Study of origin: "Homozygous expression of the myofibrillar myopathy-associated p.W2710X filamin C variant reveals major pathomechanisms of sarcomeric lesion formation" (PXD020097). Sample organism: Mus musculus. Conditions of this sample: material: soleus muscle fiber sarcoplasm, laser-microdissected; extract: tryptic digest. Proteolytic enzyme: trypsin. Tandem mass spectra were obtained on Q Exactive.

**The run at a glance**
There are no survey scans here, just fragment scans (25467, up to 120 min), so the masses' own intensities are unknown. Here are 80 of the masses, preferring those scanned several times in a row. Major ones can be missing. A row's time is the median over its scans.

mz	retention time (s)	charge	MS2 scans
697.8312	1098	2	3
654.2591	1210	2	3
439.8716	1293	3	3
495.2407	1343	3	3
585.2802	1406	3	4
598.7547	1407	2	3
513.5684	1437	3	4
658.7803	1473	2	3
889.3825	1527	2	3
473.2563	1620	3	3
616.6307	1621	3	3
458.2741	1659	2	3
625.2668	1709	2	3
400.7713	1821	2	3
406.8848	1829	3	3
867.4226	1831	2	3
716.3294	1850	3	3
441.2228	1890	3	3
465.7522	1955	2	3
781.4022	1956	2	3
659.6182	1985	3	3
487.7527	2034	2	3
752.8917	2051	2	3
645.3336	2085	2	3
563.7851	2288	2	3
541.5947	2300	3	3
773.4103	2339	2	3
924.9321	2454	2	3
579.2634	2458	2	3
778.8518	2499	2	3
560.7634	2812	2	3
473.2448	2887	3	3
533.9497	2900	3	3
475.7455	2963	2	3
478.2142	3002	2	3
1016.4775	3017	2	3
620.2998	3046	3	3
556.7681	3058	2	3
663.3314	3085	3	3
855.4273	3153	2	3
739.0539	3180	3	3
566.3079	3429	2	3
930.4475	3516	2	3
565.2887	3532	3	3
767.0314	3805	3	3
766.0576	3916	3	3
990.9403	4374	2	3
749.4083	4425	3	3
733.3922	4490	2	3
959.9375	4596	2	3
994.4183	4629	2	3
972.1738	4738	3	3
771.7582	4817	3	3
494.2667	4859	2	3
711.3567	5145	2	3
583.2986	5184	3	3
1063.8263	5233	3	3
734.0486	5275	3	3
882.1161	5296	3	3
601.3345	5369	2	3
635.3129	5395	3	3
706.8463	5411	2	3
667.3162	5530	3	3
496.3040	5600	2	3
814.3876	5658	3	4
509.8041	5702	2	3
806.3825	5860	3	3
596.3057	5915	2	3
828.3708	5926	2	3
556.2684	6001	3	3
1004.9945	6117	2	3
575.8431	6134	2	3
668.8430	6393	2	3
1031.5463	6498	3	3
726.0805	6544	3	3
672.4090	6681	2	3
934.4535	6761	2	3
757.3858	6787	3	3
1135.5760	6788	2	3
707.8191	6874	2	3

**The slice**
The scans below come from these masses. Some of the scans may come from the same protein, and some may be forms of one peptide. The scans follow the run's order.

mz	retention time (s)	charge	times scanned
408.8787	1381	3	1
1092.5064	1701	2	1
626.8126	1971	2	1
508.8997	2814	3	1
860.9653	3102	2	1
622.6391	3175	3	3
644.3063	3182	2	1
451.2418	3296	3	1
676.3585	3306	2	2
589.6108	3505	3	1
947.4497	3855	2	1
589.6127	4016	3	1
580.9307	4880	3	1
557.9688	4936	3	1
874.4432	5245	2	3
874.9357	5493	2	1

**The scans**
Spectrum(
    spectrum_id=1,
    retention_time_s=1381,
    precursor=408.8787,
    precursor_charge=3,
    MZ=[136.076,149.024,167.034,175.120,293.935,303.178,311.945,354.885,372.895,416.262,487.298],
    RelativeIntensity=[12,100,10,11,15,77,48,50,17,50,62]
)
Candidate: TKYETDAIQR [good, 90%]
Assignments:
175.120  y1
303.178  y2
416.262  y3
487.298  y4
136.076  imm(Y)

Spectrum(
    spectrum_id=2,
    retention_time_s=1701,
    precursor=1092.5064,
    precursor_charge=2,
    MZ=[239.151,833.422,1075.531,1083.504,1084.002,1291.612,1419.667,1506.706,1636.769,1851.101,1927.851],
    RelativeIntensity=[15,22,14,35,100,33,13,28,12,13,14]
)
Candidate: QKYEESQSELESSQK[+27.9949]EAR [speculative, 30%]
Assignments:
833.422  y7
1075.531  y9
1291.612  y11
1419.667  y12
1506.706  y13
1927.851  y16
239.151  b2-H2O
1083.504  parent-H2O 2+
1084.002  parent-NH3 2+

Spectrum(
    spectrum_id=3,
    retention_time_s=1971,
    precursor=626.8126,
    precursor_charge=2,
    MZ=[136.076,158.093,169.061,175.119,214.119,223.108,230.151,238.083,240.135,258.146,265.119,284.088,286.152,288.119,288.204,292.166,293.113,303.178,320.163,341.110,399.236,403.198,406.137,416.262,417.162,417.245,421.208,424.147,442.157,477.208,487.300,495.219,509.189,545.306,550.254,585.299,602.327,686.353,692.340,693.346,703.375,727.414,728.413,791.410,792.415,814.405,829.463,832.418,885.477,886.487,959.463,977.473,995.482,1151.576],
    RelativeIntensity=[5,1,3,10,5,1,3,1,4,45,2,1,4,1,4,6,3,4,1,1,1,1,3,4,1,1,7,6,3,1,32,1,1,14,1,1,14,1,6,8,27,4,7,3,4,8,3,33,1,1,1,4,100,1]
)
Relative to scan 1, this peptide measures about 28.00 Da heavier. The peaks in common include that scan's y1, y2, y3 and y4.
Candidate: TK[+27.9949]YETDAIQR [good, 90%]
Assignments:
175.119  y1
303.178  y2
416.262  y3
487.300  y4
602.327  y5
703.375  y6
832.418  y7
995.482  y8
1151.576  y9
258.146  b2
421.208  b3
550.254  b4
158.093  y1-NH3
286.152  y2-NH3
399.236  y3-NH3
585.299  y5-NH3
686.353  y6-NH3
814.405  y7-H2O
977.473  y8-H2O
240.135  b2-H2O
403.198  b3-H2O
230.151  a2
265.119  int(YE-CO)
288.119  int(TDA)
292.166  int(K[+27.9949]Y-CO)
293.113  int(YE)
320.163  int(K[+27.9949]Y)
417.162  int(ETDA)
509.189  int(YETD)
136.076  imm(Y)

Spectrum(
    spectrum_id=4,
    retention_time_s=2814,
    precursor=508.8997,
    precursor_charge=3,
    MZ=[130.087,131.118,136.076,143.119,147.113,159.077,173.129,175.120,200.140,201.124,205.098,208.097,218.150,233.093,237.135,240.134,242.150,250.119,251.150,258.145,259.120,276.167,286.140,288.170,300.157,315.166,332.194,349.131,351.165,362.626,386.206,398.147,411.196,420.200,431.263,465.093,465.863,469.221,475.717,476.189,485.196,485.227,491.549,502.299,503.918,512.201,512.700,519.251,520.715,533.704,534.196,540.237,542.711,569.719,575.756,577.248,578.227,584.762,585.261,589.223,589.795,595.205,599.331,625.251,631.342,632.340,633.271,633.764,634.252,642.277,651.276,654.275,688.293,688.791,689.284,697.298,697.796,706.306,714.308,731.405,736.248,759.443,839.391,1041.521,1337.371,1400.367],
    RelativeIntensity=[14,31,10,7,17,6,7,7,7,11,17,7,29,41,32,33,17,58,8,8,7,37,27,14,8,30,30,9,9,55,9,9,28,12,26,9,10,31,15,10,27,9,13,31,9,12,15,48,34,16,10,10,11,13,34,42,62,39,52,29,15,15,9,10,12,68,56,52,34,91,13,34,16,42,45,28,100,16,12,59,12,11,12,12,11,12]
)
Candidate: LQDAEEAVEAVNAK with a calcium ion in place of two protons (+37.947 Da); the site is not settled [good, 90%]
Assignments:
147.113  y1
218.150  y2
332.194  y3
431.263  y4
502.299  y5
631.342  y6
584.762  y11 2+
642.277  y12 2+
706.306  y13 2+
242.150  b2
595.205  b5
130.087  y1-NH3
200.140  y2-H2O
201.124  y2-NH3
315.166  y3-NH3
540.237  y10-H2O 2+
575.756  y11-H2O 2+
633.271  y12-H2O 2+
633.764  y12-NH3 2+
697.298  y13-H2O 2+
697.796  y13-NH3 2+
300.157  int(EAV)
585.261  y11 2+ isotope

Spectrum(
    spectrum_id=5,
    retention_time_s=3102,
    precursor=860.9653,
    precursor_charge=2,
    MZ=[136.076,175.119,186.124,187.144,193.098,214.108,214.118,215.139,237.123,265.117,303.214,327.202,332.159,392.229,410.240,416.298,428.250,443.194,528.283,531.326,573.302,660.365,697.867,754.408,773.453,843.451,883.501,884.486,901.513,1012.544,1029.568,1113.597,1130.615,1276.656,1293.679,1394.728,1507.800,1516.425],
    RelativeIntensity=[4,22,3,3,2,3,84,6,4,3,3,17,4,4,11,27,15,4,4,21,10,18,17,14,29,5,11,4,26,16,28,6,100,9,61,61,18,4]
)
Candidate: GK[+27.9949]LTYTQQLEDLKR [good, 85%]
Assignments:
175.119  y1
303.214  y2
416.298  y3
531.326  y4
660.365  y5
773.453  y6
901.513  y7
1029.568  y8
1130.615  y9
1293.679  y10
1394.728  y11
697.867  y11 2+
1507.800  y12
754.408  y12 2+
214.118  b2
327.202  b3
428.250  b4
883.501  y7-H2O
884.486  y7-NH3
1012.544  y8-NH3
1113.597  y9-NH3
1276.656  y10-NH3
410.240  b4-H2O
573.302  b5-H2O
186.124  a2
187.144  int(LT-CO)
215.139  int(LT)
237.123  int(TY-CO)
265.117  int(TY)
136.076  imm(Y)

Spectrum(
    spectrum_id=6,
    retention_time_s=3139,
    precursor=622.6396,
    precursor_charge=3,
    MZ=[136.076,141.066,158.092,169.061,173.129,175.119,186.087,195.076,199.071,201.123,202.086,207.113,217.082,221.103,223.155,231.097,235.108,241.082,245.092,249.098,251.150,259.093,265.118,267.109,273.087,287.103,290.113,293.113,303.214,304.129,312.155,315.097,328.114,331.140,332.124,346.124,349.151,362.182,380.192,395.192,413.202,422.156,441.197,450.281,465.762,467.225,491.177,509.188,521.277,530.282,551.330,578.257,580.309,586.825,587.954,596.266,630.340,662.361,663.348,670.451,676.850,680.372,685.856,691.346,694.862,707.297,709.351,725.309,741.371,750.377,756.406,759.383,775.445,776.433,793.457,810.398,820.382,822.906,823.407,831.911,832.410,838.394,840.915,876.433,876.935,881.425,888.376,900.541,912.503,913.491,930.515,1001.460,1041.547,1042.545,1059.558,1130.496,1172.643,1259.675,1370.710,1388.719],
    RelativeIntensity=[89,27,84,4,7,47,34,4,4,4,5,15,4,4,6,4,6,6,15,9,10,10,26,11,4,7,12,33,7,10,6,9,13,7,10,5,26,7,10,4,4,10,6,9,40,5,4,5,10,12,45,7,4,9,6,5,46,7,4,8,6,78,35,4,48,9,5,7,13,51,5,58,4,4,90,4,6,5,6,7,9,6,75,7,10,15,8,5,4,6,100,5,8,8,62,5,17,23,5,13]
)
Candidate: NAYEESLEHLETFKR [firm, 99%]
Assignments:
175.119  y1
303.214  y2
450.281  y3
551.330  y4
680.372  y5
793.457  y6
930.515  y7
465.762  y7 2+
1059.558  y8
530.282  y8 2+
1172.643  y9
586.825  y9 2+
1259.675  y10
630.340  y10 2+
1388.719  y11
694.862  y11 2+
759.383  y12 2+
840.915  y13 2+
876.433  y14 2+
186.087  b2
349.151  b3
662.361  y5-H2O
663.348  y5-NH3
775.445  y6-H2O
776.433  y6-NH3
912.503  y7-H2O
913.491  y7-NH3
1041.547  y8-H2O
521.277  y8-H2O 2+
1370.710  y11-H2O
685.856  y11-H2O 2+
750.377  y12-H2O 2+
831.911  y13-H2O 2+
169.061  b2-NH3
331.140  b3-H2O
332.124  b3-NH3
158.092  a2
173.129  int(SL-CO)
199.071  int(ES-H2O)
201.123  int(SL)
207.113  int(AY-CO)
217.082  int(ES)
223.155  int(HL-CO)
231.097  int(ET)
235.108  int(AY)
241.082  int(EE-H2O)
249.098  int(EH-H2O)
251.150  int(HL)
259.093  int(EE)
265.118  int(YE-CO)
267.109  int(EH)
293.113  int(YE)
328.114  int(EES-H2O)
346.124  int(EES)
362.182  int(LEH-H2O)
380.192  int(LEH)
422.156  int(YEE)
467.225  int(SLEH)
509.188  int(YEES)
136.076  imm(Y)
832.410  y13-H2O 2+ isotope
876.935  y14 2+ isotope
1042.545  y8-H2O isotope

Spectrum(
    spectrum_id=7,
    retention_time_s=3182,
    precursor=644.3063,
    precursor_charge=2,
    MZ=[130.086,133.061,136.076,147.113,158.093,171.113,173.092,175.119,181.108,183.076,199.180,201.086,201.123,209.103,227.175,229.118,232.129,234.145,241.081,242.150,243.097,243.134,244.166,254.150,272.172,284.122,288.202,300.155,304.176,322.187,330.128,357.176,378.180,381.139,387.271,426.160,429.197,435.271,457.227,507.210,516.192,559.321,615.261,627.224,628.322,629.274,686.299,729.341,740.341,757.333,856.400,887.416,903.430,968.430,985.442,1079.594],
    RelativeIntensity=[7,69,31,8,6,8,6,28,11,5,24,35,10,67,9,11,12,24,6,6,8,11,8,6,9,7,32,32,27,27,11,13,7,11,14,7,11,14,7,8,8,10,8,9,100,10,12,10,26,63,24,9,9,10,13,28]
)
Candidate: LQDAEEAVEAVN [firm, 99%]
Assignments:
133.061  y1
232.129  y2
242.150  b2
357.176  b3
686.299  b6
757.333  b7
856.400  b8
985.442  b9
729.341  a7
300.155  int(EAV)
330.128  int(AEE)
429.197  int(EEAV)

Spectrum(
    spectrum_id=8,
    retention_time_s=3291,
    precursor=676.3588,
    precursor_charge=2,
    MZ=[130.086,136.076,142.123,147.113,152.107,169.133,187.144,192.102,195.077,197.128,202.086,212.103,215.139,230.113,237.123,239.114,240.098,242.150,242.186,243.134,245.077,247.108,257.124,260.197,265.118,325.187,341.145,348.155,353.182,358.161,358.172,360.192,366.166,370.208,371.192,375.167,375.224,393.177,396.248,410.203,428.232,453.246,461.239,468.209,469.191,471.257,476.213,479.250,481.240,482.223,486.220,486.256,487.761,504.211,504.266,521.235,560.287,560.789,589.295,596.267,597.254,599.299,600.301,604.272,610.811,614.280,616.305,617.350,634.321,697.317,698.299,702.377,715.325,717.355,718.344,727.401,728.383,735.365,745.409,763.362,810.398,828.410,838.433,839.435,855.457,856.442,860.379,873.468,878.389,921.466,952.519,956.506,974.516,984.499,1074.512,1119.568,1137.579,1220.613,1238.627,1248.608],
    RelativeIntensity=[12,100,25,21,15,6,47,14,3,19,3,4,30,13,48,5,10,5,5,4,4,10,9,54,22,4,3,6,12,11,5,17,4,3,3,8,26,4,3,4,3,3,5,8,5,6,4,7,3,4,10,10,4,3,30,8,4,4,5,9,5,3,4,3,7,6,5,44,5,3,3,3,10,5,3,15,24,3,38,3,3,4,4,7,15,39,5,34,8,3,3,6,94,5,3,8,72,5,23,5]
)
Candidate: LTYTQQLEDLK [firm, 99%]
Assignments:
147.113  y1
260.197  y2
375.224  y3
504.266  y4
617.350  y5
745.409  y6
873.468  y7
974.516  y8
487.761  y8 2+
1137.579  y9
1238.627  y10
215.139  b2
479.250  b4
735.365  b6
130.086  y1-NH3
242.186  y2-H2O
486.256  y4-H2O
727.401  y6-H2O
728.383  y6-NH3
855.457  y7-H2O
856.442  y7-NH3
428.232  y7-H2O 2+
956.506  y8-H2O
1119.568  y9-H2O
560.287  y9-H2O 2+
1220.613  y10-H2O
610.811  y10-H2O 2+
197.128  b2-H2O
360.192  b3-H2O
461.239  b4-H2O
589.295  b5-H2O
717.355  b6-H2O
718.344  b6-NH3
1074.512  b9-H2O
187.144  a2
212.103  int(TQ-H2O)
230.113  int(TQ)
237.123  int(TY-CO)
242.150  int(QL)
243.134  int(LE)
245.077  int(ED)
247.108  int(TY-H2O)
257.124  int(QQ)
265.118  int(TY)
348.155  int(TYT-H2O)
353.182  int(QLE-H2O)
358.161  int(LED)
358.172  int(TQQ)
366.166  int(TYT)
370.208  int(QQL)
371.192  int(QLE)
375.167  int(YTQ-H2O)
393.177  int(YTQ)
471.257  int(TQQL)
486.220  int(QLED)
521.235  int(YTQQ)
136.076  imm(Y)
560.789  y9-H2O 2+ isotope

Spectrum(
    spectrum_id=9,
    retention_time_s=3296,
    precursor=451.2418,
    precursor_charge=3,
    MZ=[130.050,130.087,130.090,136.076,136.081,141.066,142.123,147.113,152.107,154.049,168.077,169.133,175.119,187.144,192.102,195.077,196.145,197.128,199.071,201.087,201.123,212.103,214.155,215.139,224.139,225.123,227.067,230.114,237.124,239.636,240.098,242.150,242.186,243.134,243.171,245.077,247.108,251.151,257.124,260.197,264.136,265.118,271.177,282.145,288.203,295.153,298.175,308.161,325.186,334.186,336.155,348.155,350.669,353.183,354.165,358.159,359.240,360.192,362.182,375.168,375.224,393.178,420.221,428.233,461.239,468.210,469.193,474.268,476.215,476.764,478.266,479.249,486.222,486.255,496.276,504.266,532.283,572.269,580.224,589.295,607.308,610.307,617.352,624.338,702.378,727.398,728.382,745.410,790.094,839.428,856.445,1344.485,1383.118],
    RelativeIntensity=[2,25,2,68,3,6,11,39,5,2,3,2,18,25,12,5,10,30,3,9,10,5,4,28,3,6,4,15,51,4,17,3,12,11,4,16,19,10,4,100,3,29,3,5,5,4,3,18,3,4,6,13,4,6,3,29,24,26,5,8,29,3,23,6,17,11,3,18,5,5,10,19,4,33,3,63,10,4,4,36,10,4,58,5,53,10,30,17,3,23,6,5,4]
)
Same neutral mass as scan 8, at another charge and at about the same time. Shared peaks include scan 8's b2, b4, y1, y2, y3, y4, y5 and y6.
Candidate: LTYTQQLEDLK [firm, 99%]
Assignments:
147.113  y1
260.197  y2
375.224  y3
504.266  y4
617.352  y5
745.410  y6
215.139  b2
479.249  b4
607.308  b5
130.087  y1-NH3
242.186  y2-H2O
243.171  y2-NH3
486.255  y4-H2O
727.398  y6-H2O
728.382  y6-NH3
856.445  y7-NH3
428.233  y7-H2O 2+
197.128  b2-H2O
360.192  b3-H2O
461.239  b4-H2O
589.295  b5-H2O
187.144  a2
212.103  int(TQ-H2O)
214.155  int(QL-CO)
225.123  int(LE-H2O)
227.067  int(ED-H2O)
230.114  int(TQ)
237.124  int(TY-CO)
242.150  int(QL)
243.134  int(LE)
245.077  int(ED)
247.108  int(TY-H2O)
257.124  int(QQ)
265.118  int(TY)
358.159  int(LED)
375.168  int(YTQ-H2O)
393.178  int(YTQ)
486.222  int(QLED)
136.076  imm(Y)

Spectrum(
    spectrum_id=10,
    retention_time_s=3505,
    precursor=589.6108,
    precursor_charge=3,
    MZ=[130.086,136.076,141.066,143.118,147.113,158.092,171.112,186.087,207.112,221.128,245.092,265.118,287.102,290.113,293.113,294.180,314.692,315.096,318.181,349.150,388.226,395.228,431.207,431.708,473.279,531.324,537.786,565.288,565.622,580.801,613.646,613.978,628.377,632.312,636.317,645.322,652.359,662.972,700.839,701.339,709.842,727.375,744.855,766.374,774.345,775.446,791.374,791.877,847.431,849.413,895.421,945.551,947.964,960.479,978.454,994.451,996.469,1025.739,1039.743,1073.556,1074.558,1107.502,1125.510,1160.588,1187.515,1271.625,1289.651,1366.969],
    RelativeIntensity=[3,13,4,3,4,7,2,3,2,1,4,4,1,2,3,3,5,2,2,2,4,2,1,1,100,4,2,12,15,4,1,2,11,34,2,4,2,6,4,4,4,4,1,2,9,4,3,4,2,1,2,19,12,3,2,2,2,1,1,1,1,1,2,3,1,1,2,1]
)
Relative to scan 6, this peptide measures about 99.09 Da lighter. Shared peaks include that scan's b2 and b3. Moved by the same mass, divided by the ion's charge: that scan's y8 to 960.479 (y7 here), y9 to 1073.556 (y8 here), y10 to 1160.588 (y9 here), y10 2+ to 580.801 (y9 2+ here), y11 2+ to 645.322 (y10 2+ here).
Candidate: NAYEESLEH[+57.0215]LETFK [tentative, 50%] or NAYEESLE[+57.0215]HLETFK [speculative, 10%] or NAYEESLEHLE[+57.0215]TFK [speculative, 10%]
Positional isomers that this scan does not fully resolve.
Assignments (top candidate):
147.113  y1
294.180  y2
395.228  y3
960.479  y7
1073.556  y8
1160.588  y9
580.801  y9 2+
645.322  y10 2+
709.842  y11 2+
791.374  y12 2+
186.087  b2
349.150  b3
130.086  y1-NH3
1271.625  y10-H2O
636.317  y10-H2O 2+
700.839  y11-H2O 2+
158.092  a2
136.076  imm(Y)
701.339  y11-H2O 2+ isotope
791.877  y12 2+ isotope
1074.558  y8 isotope

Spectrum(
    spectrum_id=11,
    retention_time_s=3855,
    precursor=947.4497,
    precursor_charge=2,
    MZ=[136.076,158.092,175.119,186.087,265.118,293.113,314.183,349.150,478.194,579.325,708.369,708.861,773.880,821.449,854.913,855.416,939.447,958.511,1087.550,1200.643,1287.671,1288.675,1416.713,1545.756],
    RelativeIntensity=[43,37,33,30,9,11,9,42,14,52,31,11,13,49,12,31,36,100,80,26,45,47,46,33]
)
Relative to scan 6, this peptide measures about 27.99 Da heavier. Shared peaks include that scan's b2, b3 and y1. Moved by the same mass: that scan's y4 to 579.325, y5 to 708.369, y6 to 821.449, y7 to 958.511, y8 to 1087.550.
Candidate: NAYEESLEHLETFK[+27.9949]R [good, 90%]
Assignments:
175.119  y1
579.325  y4
708.369  y5
821.449  y6
958.511  y7
1087.550  y8
1200.643  y9
1287.671  y10
1416.713  y11
708.861  y11 2+
1545.756  y12
854.913  y13 2+
186.087  b2
349.150  b3
478.194  b4
314.183  y2-NH3
158.092  a2
265.118  int(YE-CO)
293.113  int(YE)
136.076  imm(Y)
1288.675  y10 isotope

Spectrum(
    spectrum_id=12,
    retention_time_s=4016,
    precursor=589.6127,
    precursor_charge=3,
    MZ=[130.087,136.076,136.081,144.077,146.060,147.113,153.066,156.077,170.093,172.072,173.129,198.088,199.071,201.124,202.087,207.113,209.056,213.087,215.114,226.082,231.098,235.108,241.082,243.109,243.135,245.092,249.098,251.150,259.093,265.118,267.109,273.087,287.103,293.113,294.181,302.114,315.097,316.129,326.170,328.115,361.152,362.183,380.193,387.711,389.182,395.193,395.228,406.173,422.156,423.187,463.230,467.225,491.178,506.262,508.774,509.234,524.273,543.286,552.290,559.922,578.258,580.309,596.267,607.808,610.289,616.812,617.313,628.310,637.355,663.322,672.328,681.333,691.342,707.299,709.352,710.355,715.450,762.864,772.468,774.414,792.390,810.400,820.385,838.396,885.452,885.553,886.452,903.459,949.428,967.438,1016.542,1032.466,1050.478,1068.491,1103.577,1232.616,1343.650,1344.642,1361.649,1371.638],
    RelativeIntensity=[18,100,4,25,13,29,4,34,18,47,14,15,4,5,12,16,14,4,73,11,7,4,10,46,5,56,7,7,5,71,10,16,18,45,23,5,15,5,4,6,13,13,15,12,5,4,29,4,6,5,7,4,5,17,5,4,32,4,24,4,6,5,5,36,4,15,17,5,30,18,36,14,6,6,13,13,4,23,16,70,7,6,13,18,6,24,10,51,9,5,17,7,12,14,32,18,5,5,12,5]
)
Candidate: [+57.0215]-NAYEESLEHLETFK [good, 90%]
Assignments:
147.113  y1
294.181  y2
395.228  y3
524.273  y4
637.355  y5
774.414  y6
387.711  y6 2+
903.459  y7
1016.542  y8
508.774  y8 2+
1103.577  y9
552.290  y9 2+
1232.616  y10
616.812  y10 2+
1361.649  y11
681.333  y11 2+
762.864  y12 2+
172.072  b1
243.109  b2
406.173  b3
130.087  y1-NH3
506.262  y4-H2O
885.452  y7-H2O
543.286  y9-H2O 2+
607.808  y10-H2O 2+
1343.650  y11-H2O
1344.642  y11-NH3
672.328  y11-H2O 2+
226.082  b2-NH3
144.077  a1
215.114  a2
173.129  int(SL-CO)
201.124  int(SL)
207.113  int(AY-CO)
213.087  int(ET-H2O)
231.098  int(ET)
235.108  int(AY)
241.082  int(EE-H2O)
243.135  int(LE)
249.098  int(EH-H2O)
251.150  int(HL)
259.093  int(EE)
265.118  int(YE-CO)
267.109  int(EH)
293.113  int(YE)
362.183  int(LEH-H2O)
380.193  int(LEH)
422.156  int(YEE)
467.225  int(SLEH)
509.234  int(EHLE)
136.076  imm(Y)
617.313  y10 2+ isotope

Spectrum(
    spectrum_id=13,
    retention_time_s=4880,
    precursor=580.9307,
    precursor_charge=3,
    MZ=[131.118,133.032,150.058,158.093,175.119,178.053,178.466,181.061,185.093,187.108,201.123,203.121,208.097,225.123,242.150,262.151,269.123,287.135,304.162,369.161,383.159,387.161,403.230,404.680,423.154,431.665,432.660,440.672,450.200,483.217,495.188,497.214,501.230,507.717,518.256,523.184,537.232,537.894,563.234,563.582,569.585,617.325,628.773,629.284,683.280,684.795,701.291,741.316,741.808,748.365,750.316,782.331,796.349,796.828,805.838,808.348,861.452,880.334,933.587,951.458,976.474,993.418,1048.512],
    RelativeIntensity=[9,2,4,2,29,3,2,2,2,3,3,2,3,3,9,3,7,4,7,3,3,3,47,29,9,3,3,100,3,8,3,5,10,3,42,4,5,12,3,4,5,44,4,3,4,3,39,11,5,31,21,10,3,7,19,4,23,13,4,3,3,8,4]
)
Candidate: LQNEIEDLMVDVER + a calcium ion in place of two protons (+37.947 Da) (site open) [good, 90%]
Assignments:
175.119  y1
304.162  y2
403.230  y3
518.256  y4
617.325  y5
748.365  y6
861.452  y7
976.474  y8
628.773  y10 2+
750.316  y12 2+
242.150  b2
880.334  b7
993.418  b8
158.093  y1-NH3
287.135  y2-NH3
501.230  y4-NH3
563.234  y9-H2O 2+
741.316  y12-H2O 2+
741.808  y12-NH3 2+
805.838  y13-NH3 2+
225.123  b2-NH3

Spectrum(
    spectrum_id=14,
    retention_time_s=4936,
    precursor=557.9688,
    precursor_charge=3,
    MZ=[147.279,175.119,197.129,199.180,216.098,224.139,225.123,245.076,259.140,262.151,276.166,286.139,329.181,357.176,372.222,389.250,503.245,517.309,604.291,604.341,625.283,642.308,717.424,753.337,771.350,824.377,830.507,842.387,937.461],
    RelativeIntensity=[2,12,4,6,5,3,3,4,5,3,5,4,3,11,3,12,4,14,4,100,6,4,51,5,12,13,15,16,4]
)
Candidate: QLDEK[+27.9949]EALISQLTR [good, 90%]
Assignments:
175.119  y1
276.166  y2
389.250  y3
517.309  y4
604.341  y5
717.424  y6
830.507  y7
357.176  b3
642.308  b5
771.350  b6
842.387  b7
259.140  y2-NH3
372.222  y3-NH3
224.139  b2-H2O
225.123  b2-NH3
625.283  b5-NH3
753.337  b6-H2O
824.377  b7-H2O
937.461  b8-H2O
329.181  a3
216.098  int(SQ)
245.076  int(DE)
286.139  int(EK[+27.9949])

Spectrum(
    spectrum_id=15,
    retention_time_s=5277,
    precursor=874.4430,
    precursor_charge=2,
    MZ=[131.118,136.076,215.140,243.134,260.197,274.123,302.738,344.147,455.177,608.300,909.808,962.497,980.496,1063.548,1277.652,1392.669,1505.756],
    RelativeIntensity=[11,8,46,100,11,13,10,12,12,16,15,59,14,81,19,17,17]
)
Candidate: LELDDVTSNMEQIIK [good, 90%]
Assignments:
260.197  y2
962.497  y8
1063.548  y9
1277.652  y11
1392.669  y12
1505.756  y13
243.134  b2
215.140  a2
344.147  int(LDD)

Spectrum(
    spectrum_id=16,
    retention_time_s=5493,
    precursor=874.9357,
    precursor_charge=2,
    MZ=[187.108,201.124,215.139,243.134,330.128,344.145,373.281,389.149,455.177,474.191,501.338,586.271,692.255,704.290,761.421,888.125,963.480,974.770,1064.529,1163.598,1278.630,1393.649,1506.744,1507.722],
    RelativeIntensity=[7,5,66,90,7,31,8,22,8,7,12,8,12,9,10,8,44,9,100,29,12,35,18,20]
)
Relative to scan 15, the neutral mass is about 0.99 Da heavier. Shared peaks include that scan's b2. Shifted by that mass: that scan's y8 to 963.480, y9 to 1064.529, y11 to 1278.630, y12 to 1393.649, y13 to 1506.744.
Candidate: LELDDVTSN[+0.9840]MEQIIK [firm, 98%]
Assignments:
373.281  y3
501.338  y4
761.421  y6
963.480  y8
1064.529  y9
1163.598  y10
1278.630  y11
1393.649  y12
1506.744  y13
243.134  b2
586.271  b5
215.139  a2
201.124  int(VT)
330.128  int(DDV)
344.145  int(LDD)
389.149  int(MEQ)

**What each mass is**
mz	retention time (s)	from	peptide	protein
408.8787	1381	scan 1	TKYETDAIQR	Myh7 (or a close relative)
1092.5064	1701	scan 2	QKYEESQSELESSQK[+27.9949]EAR (only a guess)	Myh7 (or a close relative), if the peptide is right
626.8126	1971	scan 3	TK[+27.9949]YETDAIQR	Myh7 (or a close relative)
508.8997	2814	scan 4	LQDAEEAVEAVNAK with a calcium ion in place of two protons (+37.947 Da); the site is not settled	Myh7 (or a close relative)
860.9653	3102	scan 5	GK[+27.9949]LTYTQQLEDLKR	Myh7
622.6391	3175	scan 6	NAYEESLEHLETFKR	Myh7 (or a close relative)
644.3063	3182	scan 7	LQDAEEAVEAVN	Myh7 (or a close relative)
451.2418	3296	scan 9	LTYTQQLEDLK	Myh7
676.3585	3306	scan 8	LTYTQQLEDLK	Myh7
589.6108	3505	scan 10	NAYEESLEH[+57.0215]LETFK (uncertain)	Myh7 (or a close relative), if the peptide is right
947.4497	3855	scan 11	NAYEESLEHLETFK[+27.9949]R	Myh7 (or a close relative)
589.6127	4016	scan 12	[+57.0215]-NAYEESLEHLETFK	Myh7 (or a close relative)
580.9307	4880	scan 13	LQNEIEDLMVDVER and a calcium ion in place of two protons (+37.947 Da), position not fixed by the fragments	Myh7 (or a close relative)
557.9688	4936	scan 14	QLDEK[+27.9949]EALISQLTR	Myh7
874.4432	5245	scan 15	LELDDVTSNMEQIIK	Myh7 (or a close relative)
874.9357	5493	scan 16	LELDDVTSN[+0.9840]MEQIIK	Myh7 (or a close relative)

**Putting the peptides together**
- Scans 1, 3, 4, 5, 6, 7, 8, 9, 11, 12, 13, 14, 15 and 16: 10 peptides of Myosin-7 (Myh7, Q91Z83). These scans cover residues 1226-1240, 1290-1317, 1373-1382, 1397-1410, 1421-1434 and 1486-1500 of its 1935 residues. 7 of the peptides could also come from a close relative. Scans 2 and 10 may belong here too.